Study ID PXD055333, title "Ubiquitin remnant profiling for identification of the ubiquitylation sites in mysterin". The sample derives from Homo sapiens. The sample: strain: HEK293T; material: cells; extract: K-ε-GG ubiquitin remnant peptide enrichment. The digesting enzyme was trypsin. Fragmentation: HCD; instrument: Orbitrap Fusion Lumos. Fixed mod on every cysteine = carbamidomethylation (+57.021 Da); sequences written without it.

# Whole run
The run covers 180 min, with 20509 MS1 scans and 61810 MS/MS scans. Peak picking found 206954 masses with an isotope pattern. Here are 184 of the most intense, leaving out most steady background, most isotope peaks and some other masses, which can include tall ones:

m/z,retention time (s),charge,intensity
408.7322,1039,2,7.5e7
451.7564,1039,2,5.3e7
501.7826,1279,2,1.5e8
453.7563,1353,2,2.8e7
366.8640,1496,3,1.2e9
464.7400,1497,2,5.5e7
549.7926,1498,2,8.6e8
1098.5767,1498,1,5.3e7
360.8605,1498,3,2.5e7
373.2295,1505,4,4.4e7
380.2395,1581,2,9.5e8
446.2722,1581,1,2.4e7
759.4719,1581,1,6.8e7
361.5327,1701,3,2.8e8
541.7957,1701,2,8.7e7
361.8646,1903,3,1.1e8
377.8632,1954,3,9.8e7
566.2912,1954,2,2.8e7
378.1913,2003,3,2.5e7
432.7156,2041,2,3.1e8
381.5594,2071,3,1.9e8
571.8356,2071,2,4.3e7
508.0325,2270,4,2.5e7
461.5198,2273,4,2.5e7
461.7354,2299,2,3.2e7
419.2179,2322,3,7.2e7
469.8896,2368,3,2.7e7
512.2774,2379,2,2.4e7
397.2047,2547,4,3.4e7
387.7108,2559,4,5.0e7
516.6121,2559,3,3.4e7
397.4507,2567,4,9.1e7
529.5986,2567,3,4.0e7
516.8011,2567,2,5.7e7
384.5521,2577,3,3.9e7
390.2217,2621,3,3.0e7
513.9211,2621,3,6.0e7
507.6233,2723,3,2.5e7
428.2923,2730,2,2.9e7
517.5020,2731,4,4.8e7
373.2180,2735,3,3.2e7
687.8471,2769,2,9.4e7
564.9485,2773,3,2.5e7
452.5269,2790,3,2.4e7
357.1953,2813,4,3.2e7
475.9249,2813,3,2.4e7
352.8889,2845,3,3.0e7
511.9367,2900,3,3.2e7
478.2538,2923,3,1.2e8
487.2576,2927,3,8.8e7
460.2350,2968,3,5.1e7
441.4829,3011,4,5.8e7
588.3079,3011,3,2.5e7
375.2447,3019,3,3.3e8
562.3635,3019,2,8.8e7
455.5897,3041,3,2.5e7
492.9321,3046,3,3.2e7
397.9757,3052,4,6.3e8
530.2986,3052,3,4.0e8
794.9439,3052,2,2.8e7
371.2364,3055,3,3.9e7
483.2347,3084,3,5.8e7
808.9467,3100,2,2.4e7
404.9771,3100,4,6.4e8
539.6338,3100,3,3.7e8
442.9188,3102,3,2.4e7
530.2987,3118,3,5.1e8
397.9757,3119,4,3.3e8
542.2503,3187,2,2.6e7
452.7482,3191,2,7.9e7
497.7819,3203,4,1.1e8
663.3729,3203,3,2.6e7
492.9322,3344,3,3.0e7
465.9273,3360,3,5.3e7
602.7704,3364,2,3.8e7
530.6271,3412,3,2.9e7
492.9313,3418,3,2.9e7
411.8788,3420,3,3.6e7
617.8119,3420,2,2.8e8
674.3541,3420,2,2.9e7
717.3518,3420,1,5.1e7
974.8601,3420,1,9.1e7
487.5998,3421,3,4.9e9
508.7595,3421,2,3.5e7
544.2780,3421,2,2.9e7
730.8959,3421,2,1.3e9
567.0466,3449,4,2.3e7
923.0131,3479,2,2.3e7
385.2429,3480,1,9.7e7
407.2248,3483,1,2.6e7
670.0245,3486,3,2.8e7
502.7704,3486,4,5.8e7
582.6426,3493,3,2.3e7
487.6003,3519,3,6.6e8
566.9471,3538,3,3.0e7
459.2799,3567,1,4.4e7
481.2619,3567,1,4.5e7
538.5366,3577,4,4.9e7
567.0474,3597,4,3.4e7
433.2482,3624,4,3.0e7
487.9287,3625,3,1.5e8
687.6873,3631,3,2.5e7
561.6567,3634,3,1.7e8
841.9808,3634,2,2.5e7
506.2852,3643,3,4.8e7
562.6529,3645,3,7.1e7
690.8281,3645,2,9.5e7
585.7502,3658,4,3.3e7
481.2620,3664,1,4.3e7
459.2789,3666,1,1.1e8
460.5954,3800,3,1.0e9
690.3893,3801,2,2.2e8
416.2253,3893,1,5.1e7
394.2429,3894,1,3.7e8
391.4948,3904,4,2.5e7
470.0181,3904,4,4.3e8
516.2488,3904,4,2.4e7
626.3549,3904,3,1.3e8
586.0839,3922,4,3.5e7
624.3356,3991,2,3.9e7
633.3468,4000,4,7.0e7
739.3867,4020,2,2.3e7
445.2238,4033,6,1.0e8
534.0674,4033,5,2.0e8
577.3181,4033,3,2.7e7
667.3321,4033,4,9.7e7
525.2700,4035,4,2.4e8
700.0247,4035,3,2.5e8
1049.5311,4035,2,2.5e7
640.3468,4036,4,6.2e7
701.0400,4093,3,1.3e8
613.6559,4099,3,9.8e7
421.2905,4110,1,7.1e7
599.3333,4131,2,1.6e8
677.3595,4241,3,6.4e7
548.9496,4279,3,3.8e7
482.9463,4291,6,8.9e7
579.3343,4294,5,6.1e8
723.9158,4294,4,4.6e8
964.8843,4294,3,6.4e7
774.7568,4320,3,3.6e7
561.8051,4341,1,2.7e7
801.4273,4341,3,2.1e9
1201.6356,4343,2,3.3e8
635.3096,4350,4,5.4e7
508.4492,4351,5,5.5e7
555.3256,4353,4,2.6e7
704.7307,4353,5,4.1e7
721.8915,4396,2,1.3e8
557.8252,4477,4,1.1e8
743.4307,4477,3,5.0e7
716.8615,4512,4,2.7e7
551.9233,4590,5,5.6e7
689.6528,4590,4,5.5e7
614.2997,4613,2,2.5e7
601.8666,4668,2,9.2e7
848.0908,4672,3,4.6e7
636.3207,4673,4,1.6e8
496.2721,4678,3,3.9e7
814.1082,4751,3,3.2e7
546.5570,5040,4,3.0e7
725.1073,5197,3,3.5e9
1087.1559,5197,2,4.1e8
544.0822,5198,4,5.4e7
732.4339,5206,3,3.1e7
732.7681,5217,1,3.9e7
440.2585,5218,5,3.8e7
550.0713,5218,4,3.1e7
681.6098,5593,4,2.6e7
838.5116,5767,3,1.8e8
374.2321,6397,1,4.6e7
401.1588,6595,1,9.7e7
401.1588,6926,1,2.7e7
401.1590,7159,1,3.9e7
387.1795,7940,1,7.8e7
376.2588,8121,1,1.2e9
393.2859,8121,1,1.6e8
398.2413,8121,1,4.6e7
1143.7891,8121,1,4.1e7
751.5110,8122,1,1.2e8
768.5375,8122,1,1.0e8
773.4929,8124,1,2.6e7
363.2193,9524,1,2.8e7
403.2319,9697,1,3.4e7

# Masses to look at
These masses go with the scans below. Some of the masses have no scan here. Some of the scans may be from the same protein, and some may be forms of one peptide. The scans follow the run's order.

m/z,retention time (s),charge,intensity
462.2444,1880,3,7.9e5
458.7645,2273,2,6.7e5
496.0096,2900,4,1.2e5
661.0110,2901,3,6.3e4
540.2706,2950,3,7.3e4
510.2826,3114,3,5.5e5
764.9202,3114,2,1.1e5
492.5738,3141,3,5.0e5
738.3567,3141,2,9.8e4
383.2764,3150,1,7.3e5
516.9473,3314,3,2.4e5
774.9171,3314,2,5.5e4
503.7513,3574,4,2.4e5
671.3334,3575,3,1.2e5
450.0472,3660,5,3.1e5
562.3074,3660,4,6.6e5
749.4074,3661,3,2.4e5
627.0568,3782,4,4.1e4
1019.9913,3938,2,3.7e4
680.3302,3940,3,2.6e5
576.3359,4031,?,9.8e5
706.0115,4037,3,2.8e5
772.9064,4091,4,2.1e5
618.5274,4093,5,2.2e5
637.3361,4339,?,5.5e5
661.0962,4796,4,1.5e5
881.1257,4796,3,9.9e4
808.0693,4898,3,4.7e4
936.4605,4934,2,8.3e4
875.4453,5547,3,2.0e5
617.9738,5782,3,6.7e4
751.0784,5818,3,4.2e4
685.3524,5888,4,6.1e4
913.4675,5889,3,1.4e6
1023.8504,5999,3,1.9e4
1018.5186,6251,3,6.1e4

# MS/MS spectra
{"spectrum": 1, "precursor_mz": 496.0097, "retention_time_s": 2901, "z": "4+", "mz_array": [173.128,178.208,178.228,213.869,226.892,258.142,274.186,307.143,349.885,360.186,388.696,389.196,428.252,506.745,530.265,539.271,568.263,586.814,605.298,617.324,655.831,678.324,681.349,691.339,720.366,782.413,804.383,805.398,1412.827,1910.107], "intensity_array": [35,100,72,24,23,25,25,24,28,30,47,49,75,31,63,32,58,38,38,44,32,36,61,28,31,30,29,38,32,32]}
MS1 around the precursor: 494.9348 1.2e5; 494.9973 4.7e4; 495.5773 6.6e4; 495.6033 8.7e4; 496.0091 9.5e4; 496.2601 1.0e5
Putative peptide: KADLPEQAHSIIK(+114.04)ECK
Assignment confidence: 0.85
Could also be: none of these (prob. 0.15)
Protein: Apoptotic protease-activating factor 1 (APAF1, O14727)
Ion assignments: 307.143 = y2 | 428.252 = b4 | 530.265 = b10-18(2+) | 539.271 = b10(2+) | 586.814 = b11-18(2+) | 655.831 = y10-17(2+) | 678.324 = y4 | 782.413 = b7

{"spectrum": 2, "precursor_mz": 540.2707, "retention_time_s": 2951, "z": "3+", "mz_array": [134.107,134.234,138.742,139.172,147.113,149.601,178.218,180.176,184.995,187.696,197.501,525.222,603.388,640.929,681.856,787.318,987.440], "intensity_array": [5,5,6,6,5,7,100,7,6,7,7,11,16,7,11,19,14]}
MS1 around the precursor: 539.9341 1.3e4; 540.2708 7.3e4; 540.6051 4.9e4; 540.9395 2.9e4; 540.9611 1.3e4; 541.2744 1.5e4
Putative peptide: HWNSFDTQTLK(+114.04)K
Assignment confidence: 0.85
Could also be: none of these (prob. 0.15)
Protein: Natural cytotoxicity triggering receptor 3 ligand 1 (NCR3LG1, Q68D85)
Ion assignments: 147.113 = y1 | 525.222 = b4 | 603.388 = y4 | 787.318 = b6

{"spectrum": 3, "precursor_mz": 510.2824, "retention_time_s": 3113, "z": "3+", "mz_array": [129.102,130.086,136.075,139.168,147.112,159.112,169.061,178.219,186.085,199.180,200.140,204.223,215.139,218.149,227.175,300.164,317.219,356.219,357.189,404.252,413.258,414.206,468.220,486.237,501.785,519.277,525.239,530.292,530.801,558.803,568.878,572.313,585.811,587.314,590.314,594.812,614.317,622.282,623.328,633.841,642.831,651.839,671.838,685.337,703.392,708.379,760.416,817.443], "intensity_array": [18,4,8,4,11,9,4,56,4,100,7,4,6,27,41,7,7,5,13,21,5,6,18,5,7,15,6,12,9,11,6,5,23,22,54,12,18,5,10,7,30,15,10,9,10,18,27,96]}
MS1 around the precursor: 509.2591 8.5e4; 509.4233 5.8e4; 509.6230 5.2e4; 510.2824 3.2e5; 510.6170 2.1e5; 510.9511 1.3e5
Putative peptide: LLEGGK(+114.04)GGIADSVAK
Assignment confidence: 0.99
Protein: Rab3 GTPase-activating protein non-catalytic subunit (RAB3GAP2, Q9H2M9)
Ion assignments: 129.102 = y1-18 | 130.086 = y1-17 | 147.112 = y1 | 159.112 = y3(2+) | 199.180 = a2 | 200.140 = y2-18 | 218.149 = y2 | 227.175 = b2 | 300.164 = internal GK(+114.04) | 317.219 = y3 | 356.219 = b3 | 357.189 = internal GGK(+114.04) | 404.252 = y4 | 414.206 = internal GGK(+114.04)G | 519.277 = y5 | 530.292 = y10(2+) | 558.803 = y11(2+) | 587.314 = y12(2+) | 590.314 = y6 | 642.831 = y13-18(2+) | 651.839 = y13(2+) | 703.392 = y7 | 708.379 = y14(2+) | 760.416 = y8 | 817.443 = y9

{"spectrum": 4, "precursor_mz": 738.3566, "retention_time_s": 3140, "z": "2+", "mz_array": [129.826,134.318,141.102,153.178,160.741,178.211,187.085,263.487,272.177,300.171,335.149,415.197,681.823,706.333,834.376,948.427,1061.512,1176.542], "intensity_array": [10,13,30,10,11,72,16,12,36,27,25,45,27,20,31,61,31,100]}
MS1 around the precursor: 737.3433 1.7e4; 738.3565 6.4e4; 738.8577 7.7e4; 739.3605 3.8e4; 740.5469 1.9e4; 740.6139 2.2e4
Putative peptide: LWDLNQK(+114.04)ECR
Assignment confidence: 0.99
Protein: Apoptotic protease-activating factor 1 (APAF1, O14727)
Ion assignments: 272.177 = a2 | 300.171 = b2 | 335.149 = y2 | 415.197 = b3 | 681.823 = y9(2+) | 706.333 = y4 | 834.376 = y5 | 948.427 = y6 | 1061.512 = y7 | 1176.542 = y8

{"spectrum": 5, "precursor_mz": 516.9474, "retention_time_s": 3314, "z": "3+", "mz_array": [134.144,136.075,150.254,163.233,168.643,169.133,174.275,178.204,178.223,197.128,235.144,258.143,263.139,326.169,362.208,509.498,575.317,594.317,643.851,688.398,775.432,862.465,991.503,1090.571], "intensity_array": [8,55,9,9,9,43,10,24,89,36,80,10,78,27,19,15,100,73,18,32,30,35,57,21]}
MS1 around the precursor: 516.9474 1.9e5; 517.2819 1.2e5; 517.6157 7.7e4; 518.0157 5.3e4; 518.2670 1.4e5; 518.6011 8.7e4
Putative peptide: YVVPVESSLGK(+114.04)EK
Assignment confidence: 0.98
Protein: Apoptotic protease-activating factor 1 (APAF1, O14727)
Ion assignments: 136.075 = imm Y | 169.133 = internal VP-28 | 197.128 = internal VP | 235.144 = a2 | 258.143 = y2-18 | 263.139 = b2 | 326.169 = internal PVE | 362.208 = b3 | 575.317 = y4 | 594.317 = y10(2+) | 643.851 = y11(2+) | 688.398 = y5 | 775.432 = y6 | 862.465 = y7 | 991.503 = y8 | 1090.571 = y9

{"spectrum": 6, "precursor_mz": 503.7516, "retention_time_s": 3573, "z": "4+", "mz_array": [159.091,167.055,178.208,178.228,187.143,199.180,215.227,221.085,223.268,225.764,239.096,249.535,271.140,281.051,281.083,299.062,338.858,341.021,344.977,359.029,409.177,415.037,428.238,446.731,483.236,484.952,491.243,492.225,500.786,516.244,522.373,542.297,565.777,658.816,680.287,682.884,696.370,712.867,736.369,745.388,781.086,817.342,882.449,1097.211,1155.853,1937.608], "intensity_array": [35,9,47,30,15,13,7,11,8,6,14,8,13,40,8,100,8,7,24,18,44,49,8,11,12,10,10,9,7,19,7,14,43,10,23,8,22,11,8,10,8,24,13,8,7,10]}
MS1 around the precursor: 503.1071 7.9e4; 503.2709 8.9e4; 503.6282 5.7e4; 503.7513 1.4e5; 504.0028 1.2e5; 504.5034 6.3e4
Putative peptide: LK(+114.04)GEPGWVTIHGMAGCGK
Assignment confidence: 0.90
Protein: Apoptotic protease-activating factor 1 (APAF1, O14727)
Ion assignments: 159.091 = imm W | 409.177 = y8(2+) | 492.225 = y5 | 516.244 = y10(2+) | 542.297 = b4 | 565.777 = y11(2+) | 658.816 = y12(2+) | 680.287 = y7 | 696.370 = b6 | 817.342 = y8 | 882.449 = b7

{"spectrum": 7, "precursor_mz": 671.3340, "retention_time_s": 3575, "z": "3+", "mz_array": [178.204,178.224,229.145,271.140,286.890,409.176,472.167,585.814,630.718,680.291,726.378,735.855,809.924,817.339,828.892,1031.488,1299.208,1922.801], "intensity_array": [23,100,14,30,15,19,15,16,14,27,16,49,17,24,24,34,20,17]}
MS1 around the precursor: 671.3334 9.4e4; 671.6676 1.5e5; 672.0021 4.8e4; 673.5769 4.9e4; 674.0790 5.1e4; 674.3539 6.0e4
The same neutral mass as scan 6, in a different charge state and at about the same time. The peaks in common include that scan's y7, y8 and y8(2+).
Putative peptide: LK(+114.04)GEPGWVTIHGMAGCGK
Assignment confidence: 0.90
Protein: Apoptotic protease-activating factor 1 (APAF1, O14727)
Ion assignments: 409.176 = y8(2+) | 680.291 = y7 | 735.855 = y14(2+) | 817.339 = y8 | 828.892 = y16(2+) | 1031.488 = y10

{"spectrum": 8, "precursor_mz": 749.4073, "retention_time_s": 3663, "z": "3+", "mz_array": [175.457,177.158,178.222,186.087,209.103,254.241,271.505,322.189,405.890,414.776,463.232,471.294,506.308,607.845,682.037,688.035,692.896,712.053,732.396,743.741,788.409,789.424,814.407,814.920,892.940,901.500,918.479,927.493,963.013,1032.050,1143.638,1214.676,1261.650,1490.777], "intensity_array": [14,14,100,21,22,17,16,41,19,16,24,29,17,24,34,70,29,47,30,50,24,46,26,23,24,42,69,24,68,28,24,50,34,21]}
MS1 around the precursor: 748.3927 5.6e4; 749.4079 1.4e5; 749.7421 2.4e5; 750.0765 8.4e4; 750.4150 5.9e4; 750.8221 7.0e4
Putative peptide: LAHALLHTQTK(+114.04)EGMELLAR
Assignment confidence: 0.99
Protein: Rab3 GTPase-activating protein non-catalytic subunit (RAB3GAP2, Q9H2M9)
Ion assignments: 322.189 = b3 | 506.308 = b5 | 688.035 = y17(3+) | 732.396 = y6 | 743.741 = prec-17(3+) | 789.424 = y7 | 814.407 = y13(2+) | 814.920 = b14-17(2+) | 918.479 = y8 | 927.493 = y15(2+) | 963.013 = y16(2+) | 1261.650 = y10 | 1490.777 = y12

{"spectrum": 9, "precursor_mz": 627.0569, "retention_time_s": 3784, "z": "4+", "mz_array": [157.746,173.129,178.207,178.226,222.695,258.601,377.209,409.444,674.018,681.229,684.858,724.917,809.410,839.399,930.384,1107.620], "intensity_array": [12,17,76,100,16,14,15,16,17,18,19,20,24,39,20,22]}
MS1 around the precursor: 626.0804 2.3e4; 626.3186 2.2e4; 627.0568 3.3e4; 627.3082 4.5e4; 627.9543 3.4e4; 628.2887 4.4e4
Putative peptide: FTNCTCCIVK(+114.04)PHAVSEGLLGK
Assignment confidence: 0.40
Could also be: FTNCTCCIVKPHAVSEGLLGK(+114.04) (prob. 0.05); none of these (prob. 0.55)
The site of the modification is ambiguous.
Protein: Nucleoside diphosphate kinase homolog 7 (NME7, Q9Y5B8), if the peptide is right
Ion assignments (best match): 724.917 = y13(2+) | 1107.620 = y11

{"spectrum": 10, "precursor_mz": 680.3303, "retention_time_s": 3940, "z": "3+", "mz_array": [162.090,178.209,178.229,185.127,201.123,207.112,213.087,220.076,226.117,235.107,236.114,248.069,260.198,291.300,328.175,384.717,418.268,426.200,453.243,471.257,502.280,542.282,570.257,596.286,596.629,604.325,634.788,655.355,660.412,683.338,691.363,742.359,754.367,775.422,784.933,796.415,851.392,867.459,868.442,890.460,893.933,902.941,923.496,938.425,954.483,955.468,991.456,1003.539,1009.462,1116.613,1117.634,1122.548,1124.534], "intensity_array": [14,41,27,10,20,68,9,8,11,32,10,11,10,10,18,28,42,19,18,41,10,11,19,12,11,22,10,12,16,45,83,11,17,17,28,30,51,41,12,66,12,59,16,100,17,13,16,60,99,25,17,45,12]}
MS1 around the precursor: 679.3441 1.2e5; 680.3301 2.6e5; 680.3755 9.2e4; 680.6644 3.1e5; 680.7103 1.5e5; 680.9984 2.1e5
Putative peptide: FSPDDK(+114.04)LLASCSADGTLK
Assignment confidence: 0.99
Protein: Apoptotic protease-activating factor 1 (APAF1, O14727)
Ion assignments: 185.127 = internal LA | 201.123 = y4-17(2+) | 207.112 = a2 | 213.087 = internal PD | 220.076 = internal SC-28 | 235.107 = b2 | 248.069 = internal SC | 260.198 = y2 | 418.268 = y4 | 426.200 = y8(2+) | 471.257 = internal DK(+114.04)L | 542.282 = b9-18(2+) | 604.325 = y6 | 683.338 = internal PDDK(+114.04)L | 691.363 = y7 | 796.415 = internal PDDK(+114.04)LL | 851.392 = y8 | 893.933 = y16-18(2+) | 902.941 = y16(2+) | 938.425 = y9 | 991.456 = y10-18 | 1009.462 = y10 | 1122.548 = y11

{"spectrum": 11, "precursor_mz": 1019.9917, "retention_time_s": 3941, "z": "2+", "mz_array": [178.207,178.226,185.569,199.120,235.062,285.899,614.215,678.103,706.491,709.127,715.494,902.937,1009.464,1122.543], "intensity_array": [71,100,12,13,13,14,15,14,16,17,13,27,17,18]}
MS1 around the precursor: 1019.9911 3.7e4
Same neutral mass as scan 10, in a different charge state and at about the same time. Shared peaks include scan 10's y10, y11 and y16(2+).
Putative peptide: FSPDDK(+114.04)LLASCSADGTLK
Assignment confidence: 0.60
Could also be: none of these (prob. 0.40)
Protein: Apoptotic protease-activating factor 1 (APAF1, O14727), if the peptide is right
Ion assignments: 902.937 = y16(2+) | 1009.464 = y10 | 1122.543 = y11

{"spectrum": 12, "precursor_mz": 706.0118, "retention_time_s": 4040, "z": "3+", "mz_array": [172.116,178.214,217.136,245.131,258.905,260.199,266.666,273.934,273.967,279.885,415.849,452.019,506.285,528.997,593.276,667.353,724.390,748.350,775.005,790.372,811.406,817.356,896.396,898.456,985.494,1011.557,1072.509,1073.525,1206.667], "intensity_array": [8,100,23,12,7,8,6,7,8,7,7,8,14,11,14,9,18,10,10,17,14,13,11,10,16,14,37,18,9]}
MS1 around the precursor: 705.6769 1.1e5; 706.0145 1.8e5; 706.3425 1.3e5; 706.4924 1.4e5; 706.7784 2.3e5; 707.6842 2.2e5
Putative peptide: MLENQNSLLSSSSGMFK(+114.04)K picked at isotope +1
Assignment confidence: 0.85
Could also be: none of these (prob. 0.15)
Protein: Monocarboxylate transporter 10 (SLC16A10, Q8TF71)
Ion assignments: 217.136 = a2 | 245.131 = b2 | 667.353 = y4 | 724.390 = y5 | 811.406 = y6 | 817.356 = b7 | 898.456 = y7 | 985.494 = y8 | 1072.509 = y9

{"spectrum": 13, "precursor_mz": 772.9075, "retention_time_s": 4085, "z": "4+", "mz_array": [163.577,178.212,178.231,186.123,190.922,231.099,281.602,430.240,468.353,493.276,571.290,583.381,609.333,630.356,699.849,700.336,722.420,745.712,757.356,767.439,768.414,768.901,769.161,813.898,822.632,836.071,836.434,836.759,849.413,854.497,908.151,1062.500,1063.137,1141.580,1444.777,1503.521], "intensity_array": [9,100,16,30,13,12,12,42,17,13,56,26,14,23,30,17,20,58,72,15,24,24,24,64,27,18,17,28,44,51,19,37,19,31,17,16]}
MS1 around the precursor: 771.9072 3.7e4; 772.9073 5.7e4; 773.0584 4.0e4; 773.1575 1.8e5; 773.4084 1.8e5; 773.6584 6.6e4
Putative peptide: KLLLDPSSPPTK(+114.04)ALN(+0.98)GAEPNYHSLPSAR
Assignment confidence: 0.90
Protein: Ragulator complex protein LAMTOR1 (LAMTOR1, Q6IAA8)
Ion assignments: 430.240 = y4 | 468.353 = b4 | 571.290 = y10(2+) | 583.381 = b5 | 609.333 = internal PPTK(+114.04)A | 630.356 = y6 | 722.420 = internal PPTK(+114.04)AL | 745.712 = y20(3+) | 757.356 = y14(2+) | 813.898 = y15(2+) | 849.413 = y16(2+) | 854.497 = b8 | 1141.580 = y10

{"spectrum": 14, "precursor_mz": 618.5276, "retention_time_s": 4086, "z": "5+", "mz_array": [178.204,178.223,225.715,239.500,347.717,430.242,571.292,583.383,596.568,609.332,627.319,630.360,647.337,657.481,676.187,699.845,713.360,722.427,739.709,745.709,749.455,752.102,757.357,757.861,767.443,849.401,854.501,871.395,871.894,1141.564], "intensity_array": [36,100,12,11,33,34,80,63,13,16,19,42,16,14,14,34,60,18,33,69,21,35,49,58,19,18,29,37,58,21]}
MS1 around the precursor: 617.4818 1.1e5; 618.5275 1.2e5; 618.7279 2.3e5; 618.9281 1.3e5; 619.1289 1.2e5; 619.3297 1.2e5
The same neutral mass as scan 13, in a different charge state and at about the same time. Recurring here: that scan's b5, b8, y4, y6, y10(2+), y14(2+) and y20(3+).
Putative peptide: KLLLDPSSPPTK(+114.04)ALN(+0.98)GAEPNYHSLPSAR
Assignment confidence: 0.90
Protein: Ragulator complex protein LAMTOR1 (LAMTOR1, Q6IAA8)
Ion assignments: 430.242 = y4 | 571.292 = y10(2+) | 583.383 = b5 | 630.360 = y6 | 699.845 = y13(2+) | 713.360 = y19(3+) | 722.427 = internal PPTK(+114.04)AL | 745.709 = y20(3+) | 749.455 = b7-18 | 757.357 = y14(2+) | 757.861 = y14(2+) M+1 | 854.501 = b8

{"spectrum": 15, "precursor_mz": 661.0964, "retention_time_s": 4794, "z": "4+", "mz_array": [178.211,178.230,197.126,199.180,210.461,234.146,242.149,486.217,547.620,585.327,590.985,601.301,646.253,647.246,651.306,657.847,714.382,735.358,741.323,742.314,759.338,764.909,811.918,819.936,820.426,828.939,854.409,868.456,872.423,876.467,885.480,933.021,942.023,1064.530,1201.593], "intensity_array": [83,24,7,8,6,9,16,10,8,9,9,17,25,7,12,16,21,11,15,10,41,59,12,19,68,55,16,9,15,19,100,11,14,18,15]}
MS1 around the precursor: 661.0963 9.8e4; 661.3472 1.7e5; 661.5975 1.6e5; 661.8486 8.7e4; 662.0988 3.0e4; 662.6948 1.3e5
Putative peptide: QLEDCLILQTLLHSK(+114.04)GNTQTSK
Assignment confidence: 0.98
Protein: Rab3 GTPase-activating protein non-catalytic subunit (RAB3GAP2, Q9H2M9)
Ion assignments: 234.146 = y2 | 242.149 = b2 | 486.217 = b4 | 601.301 = y10(2+) | 646.253 = b5 | 657.847 = y11(2+) | 714.382 = y12(2+) | 735.358 = y7 | 741.323 = b6-18 | 742.314 = b6-17 | 759.338 = b6 | 764.909 = y13(2+) | 819.936 = y14-18(2+) | 820.426 = y14-17(2+) | 828.939 = y14(2+) | 854.409 = b7-18 | 872.423 = b7 | 876.467 = y15-18(2+) | 885.480 = y15(2+) | 933.021 = y16-18(2+) | 942.023 = y16(2+) | 1064.530 = y9 | 1201.593 = y10

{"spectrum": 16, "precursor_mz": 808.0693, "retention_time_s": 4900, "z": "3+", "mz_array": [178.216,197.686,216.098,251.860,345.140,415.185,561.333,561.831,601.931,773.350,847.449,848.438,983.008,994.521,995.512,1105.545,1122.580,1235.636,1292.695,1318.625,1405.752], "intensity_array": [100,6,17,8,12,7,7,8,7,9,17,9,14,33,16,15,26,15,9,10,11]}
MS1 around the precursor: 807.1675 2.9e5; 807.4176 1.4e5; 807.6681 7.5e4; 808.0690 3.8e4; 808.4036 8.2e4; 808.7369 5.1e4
Putative peptide: SQELESVDEGLLQFCANK(+114.04)LK
Assignment confidence: 0.90
Protein: Rab3 GTPase-activating protein non-catalytic subunit (RAB3GAP2, Q9H2M9)
Ion assignments: 216.098 = b2 | 345.140 = b3 | 415.185 = internal DEGL | 847.449 = y6 | 983.008 = y16(2+) | 994.521 = y7 | 1105.545 = y8-17 | 1122.580 = y8 | 1235.636 = y9 | 1405.752 = y11

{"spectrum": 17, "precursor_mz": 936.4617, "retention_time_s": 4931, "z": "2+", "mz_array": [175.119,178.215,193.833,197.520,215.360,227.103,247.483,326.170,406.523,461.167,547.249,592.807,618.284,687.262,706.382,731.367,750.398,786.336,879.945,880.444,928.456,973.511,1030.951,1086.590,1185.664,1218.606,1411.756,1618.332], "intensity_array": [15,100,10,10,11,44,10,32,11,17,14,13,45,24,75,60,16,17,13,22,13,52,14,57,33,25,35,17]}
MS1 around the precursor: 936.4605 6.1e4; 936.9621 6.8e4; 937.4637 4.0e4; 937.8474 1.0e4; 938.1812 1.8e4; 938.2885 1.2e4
Putative peptide: (-17.03)-QDFSPEVLK(+114.04)LANEER
Assignment confidence: 0.99
Protein: Rab3 GTPase-activating protein non-catalytic subunit (RAB3GAP2, Q9H2M9)
Ion assignments: 175.119 = y1 | 227.103 = internal PE | 326.170 = internal PEV | 461.167 = b4 | 547.249 = y4 | 618.284 = y5 | 687.262 = b6 | 706.382 = y11(2+) | 731.367 = y6 | 786.336 = b7 | 973.511 = y7 | 1086.590 = y8 | 1185.664 = y9 | 1411.756 = y11

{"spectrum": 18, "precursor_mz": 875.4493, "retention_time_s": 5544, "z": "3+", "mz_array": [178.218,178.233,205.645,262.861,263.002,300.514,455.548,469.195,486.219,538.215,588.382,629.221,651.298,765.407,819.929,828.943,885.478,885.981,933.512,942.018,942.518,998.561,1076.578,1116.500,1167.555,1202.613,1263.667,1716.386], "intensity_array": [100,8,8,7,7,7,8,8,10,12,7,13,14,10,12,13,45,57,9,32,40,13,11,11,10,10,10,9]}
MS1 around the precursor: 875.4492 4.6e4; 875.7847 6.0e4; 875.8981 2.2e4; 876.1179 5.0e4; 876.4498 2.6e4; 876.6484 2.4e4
Putative peptide: (-17.03)-QLEDCLILQTLLHSKGNTQTSK(+114.04)
Assignment confidence: 0.45
Could also be: (-17.03)-QLEDCLILQTLLHSK(+114.04)GNTQTSK (prob. 0.10); none of these (prob. 0.45)
The site of the modification is ambiguous.
Protein: Rab3 GTPase-activating protein non-catalytic subunit (RAB3GAP2, Q9H2M9), if the peptide is right
Ion assignments (best match): 469.195 = b4 | 629.221 = b5 | 819.929 = y14-18(2+) | 828.943 = y14(2+) | 885.478 = y15(2+) | 885.981 = y15(2+) M+1 | 933.512 = y16-17(2+) | 942.018 = y16(2+) | 942.518 = y16(2+) M+1 | 998.561 = y17(2+)

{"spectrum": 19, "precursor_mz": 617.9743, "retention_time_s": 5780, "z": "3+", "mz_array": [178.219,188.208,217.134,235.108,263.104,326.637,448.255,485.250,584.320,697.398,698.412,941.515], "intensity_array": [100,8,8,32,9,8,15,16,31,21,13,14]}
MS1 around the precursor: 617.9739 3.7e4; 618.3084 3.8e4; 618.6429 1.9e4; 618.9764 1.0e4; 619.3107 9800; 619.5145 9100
Putative peptide: DFFGK(+114.04)SDPFLVFYR
Assignment confidence: 0.90
Protein: Copine-8 (CPNE8, Q86YQ8) (or a close relative)
Ion assignments: 235.108 = a2 | 263.104 = b2 | 485.250 = y3 | 584.320 = y4 | 697.398 = y5 | 941.515 = y7

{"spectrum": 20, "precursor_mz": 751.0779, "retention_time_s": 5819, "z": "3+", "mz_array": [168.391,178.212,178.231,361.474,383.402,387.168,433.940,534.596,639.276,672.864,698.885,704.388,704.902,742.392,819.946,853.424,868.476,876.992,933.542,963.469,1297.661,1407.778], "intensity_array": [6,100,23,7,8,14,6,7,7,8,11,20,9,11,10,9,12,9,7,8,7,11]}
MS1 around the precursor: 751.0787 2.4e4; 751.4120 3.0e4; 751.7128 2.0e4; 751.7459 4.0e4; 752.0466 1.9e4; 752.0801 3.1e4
Putative peptide: (-17.03)-QQFLLK(+114.04)VVSAAVQAQHSATK
Assignment confidence: 0.90
Protein: Rab3 GTPase-activating protein non-catalytic subunit (RAB3GAP2, Q9H2M9)
Ion assignments: 387.168 = b3 | 698.885 = y14(2+) | 742.392 = y7 | 819.946 = y15(2+) | 853.424 = y8-17 | 1297.661 = y13

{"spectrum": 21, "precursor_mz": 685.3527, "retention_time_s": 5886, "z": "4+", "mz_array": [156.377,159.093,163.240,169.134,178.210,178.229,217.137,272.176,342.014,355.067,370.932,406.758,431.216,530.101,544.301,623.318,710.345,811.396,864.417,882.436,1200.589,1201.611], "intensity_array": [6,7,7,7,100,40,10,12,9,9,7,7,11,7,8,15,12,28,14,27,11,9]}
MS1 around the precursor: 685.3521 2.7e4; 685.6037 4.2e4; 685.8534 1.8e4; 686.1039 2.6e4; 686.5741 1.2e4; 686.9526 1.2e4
Putative peptide: LMWIPDTK(+114.04)GVYPDLLATSGDYLR
Assignment confidence: 0.90
Protein: DDB1- and CUL4-associated factor 7 (DCAF7, P61962)
Ion assignments: 159.093 = imm W | 217.137 = a2 | 431.216 = b3 | 544.301 = b4 | 623.318 = y5 | 710.345 = y6 | 811.396 = y7 | 864.417 = y8-18 | 882.436 = y8

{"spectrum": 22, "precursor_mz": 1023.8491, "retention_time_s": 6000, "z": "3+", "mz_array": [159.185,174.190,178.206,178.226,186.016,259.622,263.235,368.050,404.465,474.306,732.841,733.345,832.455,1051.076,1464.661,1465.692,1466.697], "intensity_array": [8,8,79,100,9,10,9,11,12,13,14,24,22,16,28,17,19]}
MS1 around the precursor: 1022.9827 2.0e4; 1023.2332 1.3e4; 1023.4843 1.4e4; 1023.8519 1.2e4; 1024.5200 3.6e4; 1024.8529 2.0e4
Putative peptide: NAFFK(+114.04)DLTSIQLLPSGEM(+15.99)DPNFISVR
Assignment confidence: 0.60
Could also be: none of these (prob. 0.40)
Protein: Rab3 GTPase-activating protein non-catalytic subunit (RAB3GAP2, Q9H2M9), if the peptide is right
Ion assignments: 474.306 = y4 | 732.841 = y13(2+) | 733.345 = y13(2+) M+1 | 832.455 = y7 | 1464.661 = y13

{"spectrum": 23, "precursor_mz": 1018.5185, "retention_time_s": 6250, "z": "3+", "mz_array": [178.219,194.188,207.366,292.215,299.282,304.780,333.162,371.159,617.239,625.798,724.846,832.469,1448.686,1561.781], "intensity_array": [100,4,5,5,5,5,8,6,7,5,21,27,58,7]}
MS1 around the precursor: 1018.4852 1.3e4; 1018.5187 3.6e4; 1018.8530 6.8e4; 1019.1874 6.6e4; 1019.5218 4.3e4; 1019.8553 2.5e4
Putative peptide: NAFFK(+114.04)DLTSIQLLPSGEMDPNFISVR
Assignment confidence: 0.60
Could also be: none of these (prob. 0.40)
Protein: Rab3 GTPase-activating protein non-catalytic subunit (RAB3GAP2, Q9H2M9), if the peptide is right
Ion assignments: 371.159 = internal PSGE | 724.846 = y13(2+) | 832.469 = y7 | 1448.686 = y13 | 1561.781 = y14

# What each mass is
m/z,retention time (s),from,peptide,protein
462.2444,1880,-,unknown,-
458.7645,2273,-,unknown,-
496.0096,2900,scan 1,KADLPEQAHSIIK(+114.04)ECK,APAF1
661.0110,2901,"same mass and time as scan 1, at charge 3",KADLPEQAHSIIK(+114.04)ECK,APAF1
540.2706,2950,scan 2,HWNSFDTQTLK(+114.04)K,NCR3LG1
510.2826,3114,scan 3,LLEGGK(+114.04)GGIADSVAK,RAB3GAP2
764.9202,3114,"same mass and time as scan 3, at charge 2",LLEGGK(+114.04)GGIADSVAK,RAB3GAP2
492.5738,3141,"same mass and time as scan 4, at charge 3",LWDLNQK(+114.04)ECR,APAF1
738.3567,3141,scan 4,LWDLNQK(+114.04)ECR,APAF1
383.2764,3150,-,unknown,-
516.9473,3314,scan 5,YVVPVESSLGK(+114.04)EK,APAF1
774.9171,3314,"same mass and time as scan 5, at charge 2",YVVPVESSLGK(+114.04)EK,APAF1
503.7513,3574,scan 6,LK(+114.04)GEPGWVTIHGMAGCGK,APAF1
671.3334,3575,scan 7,LK(+114.04)GEPGWVTIHGMAGCGK,APAF1
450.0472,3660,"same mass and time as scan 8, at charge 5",LAHALLHTQTK(+114.04)EGMELLAR,RAB3GAP2
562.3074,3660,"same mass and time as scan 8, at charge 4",LAHALLHTQTK(+114.04)EGMELLAR,RAB3GAP2
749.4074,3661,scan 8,LAHALLHTQTK(+114.04)EGMELLAR,RAB3GAP2
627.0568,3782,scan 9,FTNCTCCIVK(+114.04)PHAVSEGLLGK (only a guess),"NME7, if the peptide is right"
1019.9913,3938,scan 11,FSPDDK(+114.04)LLASCSADGTLK (uncertain),"APAF1, if the peptide is right"
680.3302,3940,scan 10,FSPDDK(+114.04)LLASCSADGTLK,APAF1
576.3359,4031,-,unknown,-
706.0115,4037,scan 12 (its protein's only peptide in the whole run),MLENQNSLLSSSSGMFK(+114.04)K picked at isotope +1,SLC16A10 (rests on one peptide)
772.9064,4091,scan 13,KLLLDPSSPPTK(+114.04)ALN(+0.98)GAEPNYHSLPSAR,LAMTOR1
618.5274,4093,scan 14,KLLLDPSSPPTK(+114.04)ALN(+0.98)GAEPNYHSLPSAR,LAMTOR1
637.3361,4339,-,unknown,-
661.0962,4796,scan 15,QLEDCLILQTLLHSK(+114.04)GNTQTSK,RAB3GAP2
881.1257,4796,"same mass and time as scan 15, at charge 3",QLEDCLILQTLLHSK(+114.04)GNTQTSK,RAB3GAP2
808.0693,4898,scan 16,SQELESVDEGLLQFCANK(+114.04)LK,RAB3GAP2
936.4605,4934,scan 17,(-17.03)-QDFSPEVLK(+114.04)LANEER,RAB3GAP2
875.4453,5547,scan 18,(-17.03)-QLEDCLILQTLLHSKGNTQTSK(+114.04) (only a guess),"RAB3GAP2, if the peptide is right"
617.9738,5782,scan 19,DFFGK(+114.04)SDPFLVFYR,CPNE8 (or a close relative)
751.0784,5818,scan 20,(-17.03)-QQFLLK(+114.04)VVSAAVQAQHSATK,RAB3GAP2
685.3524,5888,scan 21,LMWIPDTK(+114.04)GVYPDLLATSGDYLR,DCAF7
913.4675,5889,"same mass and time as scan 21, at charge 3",LMWIPDTK(+114.04)GVYPDLLATSGDYLR,DCAF7
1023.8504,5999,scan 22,NAFFK(+114.04)DLTSIQLLPSGEM(+15.99)DPNFISVR (uncertain),"RAB3GAP2, if the peptide is right"
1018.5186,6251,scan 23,NAFFK(+114.04)DLTSIQLLPSGEMDPNFISVR (uncertain),"RAB3GAP2, if the peptide is right"

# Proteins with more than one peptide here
- Scans 1, 4, 5, 6, 7 and 10: 5 peptides of Apoptotic protease-activating factor 1 (APAF1, O14727). These scans cover residues 143-160, 278-290, 303-318, 727-736 and 751-768 of its 1248 residues. Scan 11 may belong here too.
- Scans 3, 8, 15, 16, 17 and 20: 6 peptides of Rab3 GTPase-activating protein non-catalytic subunit (RAB3GAP2, Q9H2M9). These scans cover residues 622-641, 892-913, 930-944, 949-963, 1214-1233 and 1312-1330 of its 1393 residues. Scans 18, 22 and 23 may belong here too.